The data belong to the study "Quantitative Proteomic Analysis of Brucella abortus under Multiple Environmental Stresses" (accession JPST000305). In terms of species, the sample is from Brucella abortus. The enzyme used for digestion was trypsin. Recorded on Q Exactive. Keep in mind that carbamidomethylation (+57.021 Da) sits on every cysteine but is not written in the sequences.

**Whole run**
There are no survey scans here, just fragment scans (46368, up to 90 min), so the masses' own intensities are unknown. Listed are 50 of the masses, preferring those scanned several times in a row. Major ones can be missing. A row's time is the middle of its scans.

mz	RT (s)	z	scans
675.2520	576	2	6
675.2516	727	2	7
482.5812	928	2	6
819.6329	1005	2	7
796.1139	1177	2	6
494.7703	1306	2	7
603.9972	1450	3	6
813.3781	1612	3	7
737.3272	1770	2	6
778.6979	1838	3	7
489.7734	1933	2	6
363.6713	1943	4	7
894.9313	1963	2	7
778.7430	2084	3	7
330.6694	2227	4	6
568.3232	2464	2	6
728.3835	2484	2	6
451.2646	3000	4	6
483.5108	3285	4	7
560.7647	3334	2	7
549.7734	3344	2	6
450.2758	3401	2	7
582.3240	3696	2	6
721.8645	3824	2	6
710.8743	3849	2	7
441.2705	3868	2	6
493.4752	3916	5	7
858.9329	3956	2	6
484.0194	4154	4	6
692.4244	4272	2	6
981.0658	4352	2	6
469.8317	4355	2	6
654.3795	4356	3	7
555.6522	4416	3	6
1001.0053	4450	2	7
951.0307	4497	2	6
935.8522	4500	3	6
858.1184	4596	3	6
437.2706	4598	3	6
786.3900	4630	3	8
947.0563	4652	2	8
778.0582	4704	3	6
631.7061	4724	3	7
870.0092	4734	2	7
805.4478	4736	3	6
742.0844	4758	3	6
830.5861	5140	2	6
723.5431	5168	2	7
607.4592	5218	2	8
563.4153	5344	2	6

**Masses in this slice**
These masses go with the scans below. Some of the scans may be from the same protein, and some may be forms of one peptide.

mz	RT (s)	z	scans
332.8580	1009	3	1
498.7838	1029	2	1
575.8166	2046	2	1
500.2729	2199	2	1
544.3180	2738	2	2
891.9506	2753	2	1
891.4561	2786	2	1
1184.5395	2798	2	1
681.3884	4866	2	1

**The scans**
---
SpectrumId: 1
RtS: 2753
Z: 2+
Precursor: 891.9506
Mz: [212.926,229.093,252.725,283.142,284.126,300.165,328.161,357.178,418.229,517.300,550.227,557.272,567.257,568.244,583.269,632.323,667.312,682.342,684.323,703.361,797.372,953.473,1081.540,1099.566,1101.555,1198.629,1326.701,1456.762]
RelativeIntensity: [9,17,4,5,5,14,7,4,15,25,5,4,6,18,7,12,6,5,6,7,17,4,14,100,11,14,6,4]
ID: GGNVEGAVPGEIADVN[+0.9840]GVK (highly likely, 90%)
Matched peaks: b3 at 229.093, PGE internal at 284.126, a4 at 300.165, b4 at 328.161, VEGA internal at 357.178, y4 at 418.229, y5 at 517.300, b7-H2O at 567.257, PGEIAD internal at 583.269, y6 at 632.323, b8 at 684.323, y7 at 703.361, y11-H2O at 1081.540, y11 at 1099.566, y12 at 1198.629, y14 at 1326.701

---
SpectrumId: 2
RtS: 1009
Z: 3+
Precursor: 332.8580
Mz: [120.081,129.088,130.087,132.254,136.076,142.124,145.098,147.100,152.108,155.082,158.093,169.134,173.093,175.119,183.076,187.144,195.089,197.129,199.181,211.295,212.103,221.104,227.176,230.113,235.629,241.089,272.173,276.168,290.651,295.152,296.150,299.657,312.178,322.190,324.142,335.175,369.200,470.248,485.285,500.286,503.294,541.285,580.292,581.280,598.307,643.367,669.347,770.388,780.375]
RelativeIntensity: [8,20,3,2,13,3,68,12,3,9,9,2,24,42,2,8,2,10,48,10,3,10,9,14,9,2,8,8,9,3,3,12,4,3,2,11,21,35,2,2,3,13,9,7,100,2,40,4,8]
ID: ATLLTHQGR (about even, 60%); or another sequence or form (about even, 40%)
Matched peaks: a2 at 145.098, b2-H2O at 155.082, y1-NH3 at 158.093, b2 at 173.093, y1 at 175.119, LL-CO internal at 199.181, LL internal at 227.176, y5-H2O^2 at 290.651, y5^2 at 299.657, y5-H2O at 580.292, y5-NH3 at 581.280, y5 at 598.307

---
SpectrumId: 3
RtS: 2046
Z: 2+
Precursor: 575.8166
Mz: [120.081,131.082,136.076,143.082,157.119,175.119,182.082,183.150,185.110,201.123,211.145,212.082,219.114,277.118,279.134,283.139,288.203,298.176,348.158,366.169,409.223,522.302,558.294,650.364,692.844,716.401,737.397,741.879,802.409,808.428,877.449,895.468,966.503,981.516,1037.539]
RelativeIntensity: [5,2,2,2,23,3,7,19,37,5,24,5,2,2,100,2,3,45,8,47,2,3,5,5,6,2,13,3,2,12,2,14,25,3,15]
ID: IAASASQLYAR (almost certain, 99%)
Matched peaks: immonium Y at 136.076, y1 at 175.119, y3 at 409.223, y4 at 522.302, y5 at 650.364, y6 at 737.397, y7 at 808.428, y8-H2O at 877.449, y8 at 895.468, y9 at 966.503, y10 at 1037.539

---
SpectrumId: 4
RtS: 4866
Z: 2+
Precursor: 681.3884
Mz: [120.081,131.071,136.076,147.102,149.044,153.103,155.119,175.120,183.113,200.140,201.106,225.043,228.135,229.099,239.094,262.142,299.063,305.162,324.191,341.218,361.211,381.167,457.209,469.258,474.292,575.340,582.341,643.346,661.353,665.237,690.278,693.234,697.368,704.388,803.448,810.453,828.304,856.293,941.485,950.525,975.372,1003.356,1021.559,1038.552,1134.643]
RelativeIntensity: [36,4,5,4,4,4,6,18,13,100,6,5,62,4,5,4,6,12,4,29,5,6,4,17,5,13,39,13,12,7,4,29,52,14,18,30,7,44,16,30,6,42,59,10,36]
ID: NLIAFVETLVDK (almost certain, 99%)
Matched peaks: immonium F at 120.081, a2 at 200.140, b2 at 228.135, y2 at 262.142, b3-NH3 at 324.191, b3 at 341.218, y3 at 361.211, y4 at 474.292, y5 at 575.340, y6 at 704.388, y7 at 803.448, y8 at 950.525, y9 at 1021.559, y10 at 1134.643

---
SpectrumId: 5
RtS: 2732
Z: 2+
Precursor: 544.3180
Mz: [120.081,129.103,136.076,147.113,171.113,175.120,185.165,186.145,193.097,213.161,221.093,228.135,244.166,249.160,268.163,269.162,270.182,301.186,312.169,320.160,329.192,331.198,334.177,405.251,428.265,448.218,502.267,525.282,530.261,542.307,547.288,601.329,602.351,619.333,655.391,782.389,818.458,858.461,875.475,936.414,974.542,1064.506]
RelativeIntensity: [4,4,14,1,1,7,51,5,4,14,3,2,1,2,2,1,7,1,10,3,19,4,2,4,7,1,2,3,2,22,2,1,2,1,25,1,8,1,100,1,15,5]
ID: IVGYLNVPGR (almost certain, 99%)
Matched peaks: immonium Y at 136.076, y1 at 175.120, a2 at 185.165, GY-CO internal at 193.097, b2 at 213.161, GY internal at 221.093, LN internal at 228.135, b3 at 270.182, y3-NH3 at 312.169, VGY internal at 320.160, y3 at 329.192, GYL internal at 334.177, y4 at 428.265, GYLN internal at 448.218, y5-NH3 at 525.282, y5 at 542.307, y6 at 655.391, y7 at 818.458, y8 at 875.475, y9 at 974.542

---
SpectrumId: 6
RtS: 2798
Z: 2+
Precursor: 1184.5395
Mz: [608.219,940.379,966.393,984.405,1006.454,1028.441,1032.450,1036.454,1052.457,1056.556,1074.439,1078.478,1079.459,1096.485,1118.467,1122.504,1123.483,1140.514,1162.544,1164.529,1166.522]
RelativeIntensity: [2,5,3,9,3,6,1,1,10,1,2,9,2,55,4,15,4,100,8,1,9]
ID: unassigned

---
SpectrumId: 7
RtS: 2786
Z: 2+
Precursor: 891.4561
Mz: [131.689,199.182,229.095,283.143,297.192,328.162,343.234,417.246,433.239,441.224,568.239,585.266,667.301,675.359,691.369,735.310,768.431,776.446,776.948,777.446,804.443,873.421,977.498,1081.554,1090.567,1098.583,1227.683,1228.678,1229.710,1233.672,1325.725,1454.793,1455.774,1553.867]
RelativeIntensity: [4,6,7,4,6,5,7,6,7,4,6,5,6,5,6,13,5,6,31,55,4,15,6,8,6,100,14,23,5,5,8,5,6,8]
Relative to scan 1, this peptide measures about 0.99 Da lighter. Shared peaks include that scan's b3 and b4. Shifted by that mass: scan 1's y4 to 417.246, y11 to 1098.583, y14 to 1325.725.
ID: GGNVEGAVPGEIADVNGVK (highly likely, 90%)
Matched peaks: b3 at 229.095, b4 at 328.162, y4 at 417.246, b7-NH3 at 568.239, b7 at 585.266, b8-NH3 at 667.301, y11-NH3 at 1081.554, y11 at 1098.583, y14 at 1325.725

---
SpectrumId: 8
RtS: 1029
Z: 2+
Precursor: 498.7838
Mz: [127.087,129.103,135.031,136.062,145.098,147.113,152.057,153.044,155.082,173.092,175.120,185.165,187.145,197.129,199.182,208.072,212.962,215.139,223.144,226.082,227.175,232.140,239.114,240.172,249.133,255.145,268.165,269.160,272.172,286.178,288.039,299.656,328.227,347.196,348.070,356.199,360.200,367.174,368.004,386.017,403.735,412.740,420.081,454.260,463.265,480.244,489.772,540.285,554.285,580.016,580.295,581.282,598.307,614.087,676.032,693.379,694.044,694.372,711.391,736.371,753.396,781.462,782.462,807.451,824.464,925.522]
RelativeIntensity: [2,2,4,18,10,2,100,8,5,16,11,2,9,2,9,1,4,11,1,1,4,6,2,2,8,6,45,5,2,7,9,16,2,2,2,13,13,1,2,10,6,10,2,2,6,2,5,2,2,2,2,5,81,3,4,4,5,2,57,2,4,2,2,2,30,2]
ID: ATLLTHQGR (almost certain, 99%)
Matched peaks: a2 at 145.098, b2-H2O at 155.082, b2 at 173.092, y1 at 175.120, TL-CO internal at 187.145, TL-H2O internal at 197.129, LL-CO internal at 199.182, TL internal at 215.139, LL internal at 227.175, y2 at 232.140, TH internal at 239.114, y4^2 at 249.133, b3-H2O at 268.165, b3 at 286.178, y5^2 at 299.656, y6-H2O^2 at 347.196, y6^2 at 356.199, y3 at 360.200, THQ internal at 367.174, y7-H2O^2 at 403.735, y7^2 at 412.740, y8-H2O^2 at 454.260, y8^2 at 463.265, y5-H2O at 580.295, y5-NH3 at 581.282, y5 at 598.307, y6-H2O at 693.379, y6-NH3 at 694.372, y6 at 711.391, y7-NH3 at 807.451, y8 at 925.522

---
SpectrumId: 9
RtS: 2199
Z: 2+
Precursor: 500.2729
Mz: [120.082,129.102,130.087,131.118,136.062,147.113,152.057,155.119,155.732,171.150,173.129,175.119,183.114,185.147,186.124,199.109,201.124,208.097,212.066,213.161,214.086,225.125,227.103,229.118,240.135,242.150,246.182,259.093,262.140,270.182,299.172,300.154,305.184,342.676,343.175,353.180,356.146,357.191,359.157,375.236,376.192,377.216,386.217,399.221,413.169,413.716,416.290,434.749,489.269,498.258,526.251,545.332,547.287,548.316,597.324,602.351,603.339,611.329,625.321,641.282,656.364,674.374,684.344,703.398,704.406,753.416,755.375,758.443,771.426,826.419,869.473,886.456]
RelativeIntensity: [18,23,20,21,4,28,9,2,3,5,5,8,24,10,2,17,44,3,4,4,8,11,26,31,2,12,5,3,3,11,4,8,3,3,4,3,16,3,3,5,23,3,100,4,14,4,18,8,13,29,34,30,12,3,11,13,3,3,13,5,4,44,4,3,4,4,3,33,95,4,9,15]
ID: IDPEEGLVK (almost certain, 99%)
Matched peaks: y1-H2O at 129.102, y1-NH3 at 130.087, y1 at 147.113, PE-CO internal at 199.109, a2 at 201.124, LV internal at 213.161, PE internal at 227.103, b2 at 229.118, y2 at 246.182, EE internal at 259.093, GLV internal at 270.182, EGL internal at 300.154, PEE internal at 356.146, y7-H2O^2 at 377.216, y7^2 at 386.217, PEEG internal at 413.169, y4 at 416.290, PEEGL internal at 526.251, y5 at 545.332, PEEGLV internal at 625.321, b6 at 641.282, y6-H2O at 656.364, y6 at 674.374, y7-H2O at 753.416, y7 at 771.426, y8 at 886.456
Likely interfering peptide: LQGVLINDK/2 at m/z 500.30, with b2 at 242.150, y2 at 262.140, b3 at 299.172, y4 at 489.269, y5 at 602.351, y7 at 758.443

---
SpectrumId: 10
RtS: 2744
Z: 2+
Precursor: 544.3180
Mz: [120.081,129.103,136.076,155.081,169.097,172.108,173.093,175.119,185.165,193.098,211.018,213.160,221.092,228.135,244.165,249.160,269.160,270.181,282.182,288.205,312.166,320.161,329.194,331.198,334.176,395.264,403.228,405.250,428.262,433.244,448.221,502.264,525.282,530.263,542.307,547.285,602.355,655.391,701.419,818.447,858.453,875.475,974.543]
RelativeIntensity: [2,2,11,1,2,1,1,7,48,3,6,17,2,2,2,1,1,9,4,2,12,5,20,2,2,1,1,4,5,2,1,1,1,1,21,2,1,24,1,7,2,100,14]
Same precursor as scan 5 and at about the same time. Recurring here: scan 5's y1, y3, y4, y5, y6, y7, y8 and y9.
ID: IVGYLNVPGR (almost certain, 99%)
Matched peaks: immonium Y at 136.076, PG internal at 155.081, y1 at 175.119, a2 at 185.165, GY-CO internal at 193.098, b2 at 213.160, GY internal at 221.092, LN internal at 228.135, b3 at 270.181, y3-NH3 at 312.166, VGY internal at 320.161, y3 at 329.194, GYL internal at 334.176, a4 at 405.250, y4 at 428.262, b4 at 433.244, GYLN internal at 448.221, y5-NH3 at 525.282, y5 at 542.307, y6 at 655.391, y7 at 818.447, y8-NH3 at 858.453, y8 at 875.475, y9 at 974.543

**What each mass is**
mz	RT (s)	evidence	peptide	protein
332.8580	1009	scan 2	ATLLTHQGR (uncertain)	pntA, if the peptide is right
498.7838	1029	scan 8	ATLLTHQGR	pntA
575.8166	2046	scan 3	IAASASQLYAR	pntA
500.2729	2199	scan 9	IDPEEGLVK	pntA
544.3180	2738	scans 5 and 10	IVGYLNVPGR	pntA
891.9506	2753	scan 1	GGNVEGAVPGEIADVN[+0.9840]GVK	pntA
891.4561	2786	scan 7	GGNVEGAVPGEIADVNGVK	pntA
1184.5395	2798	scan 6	unknown	-
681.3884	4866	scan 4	NLIAFVETLVDK	pntA

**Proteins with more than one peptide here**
- Scans 1, 3, 4, 5, 7, 8, 9 and 10: 6 peptides of NAD(P) transhydrogenase subunit alpha part 1 (pntA, Q579I9). These scans cover residues 293-344 and 351-368 of its 425 residues. Scan 2 may belong here too.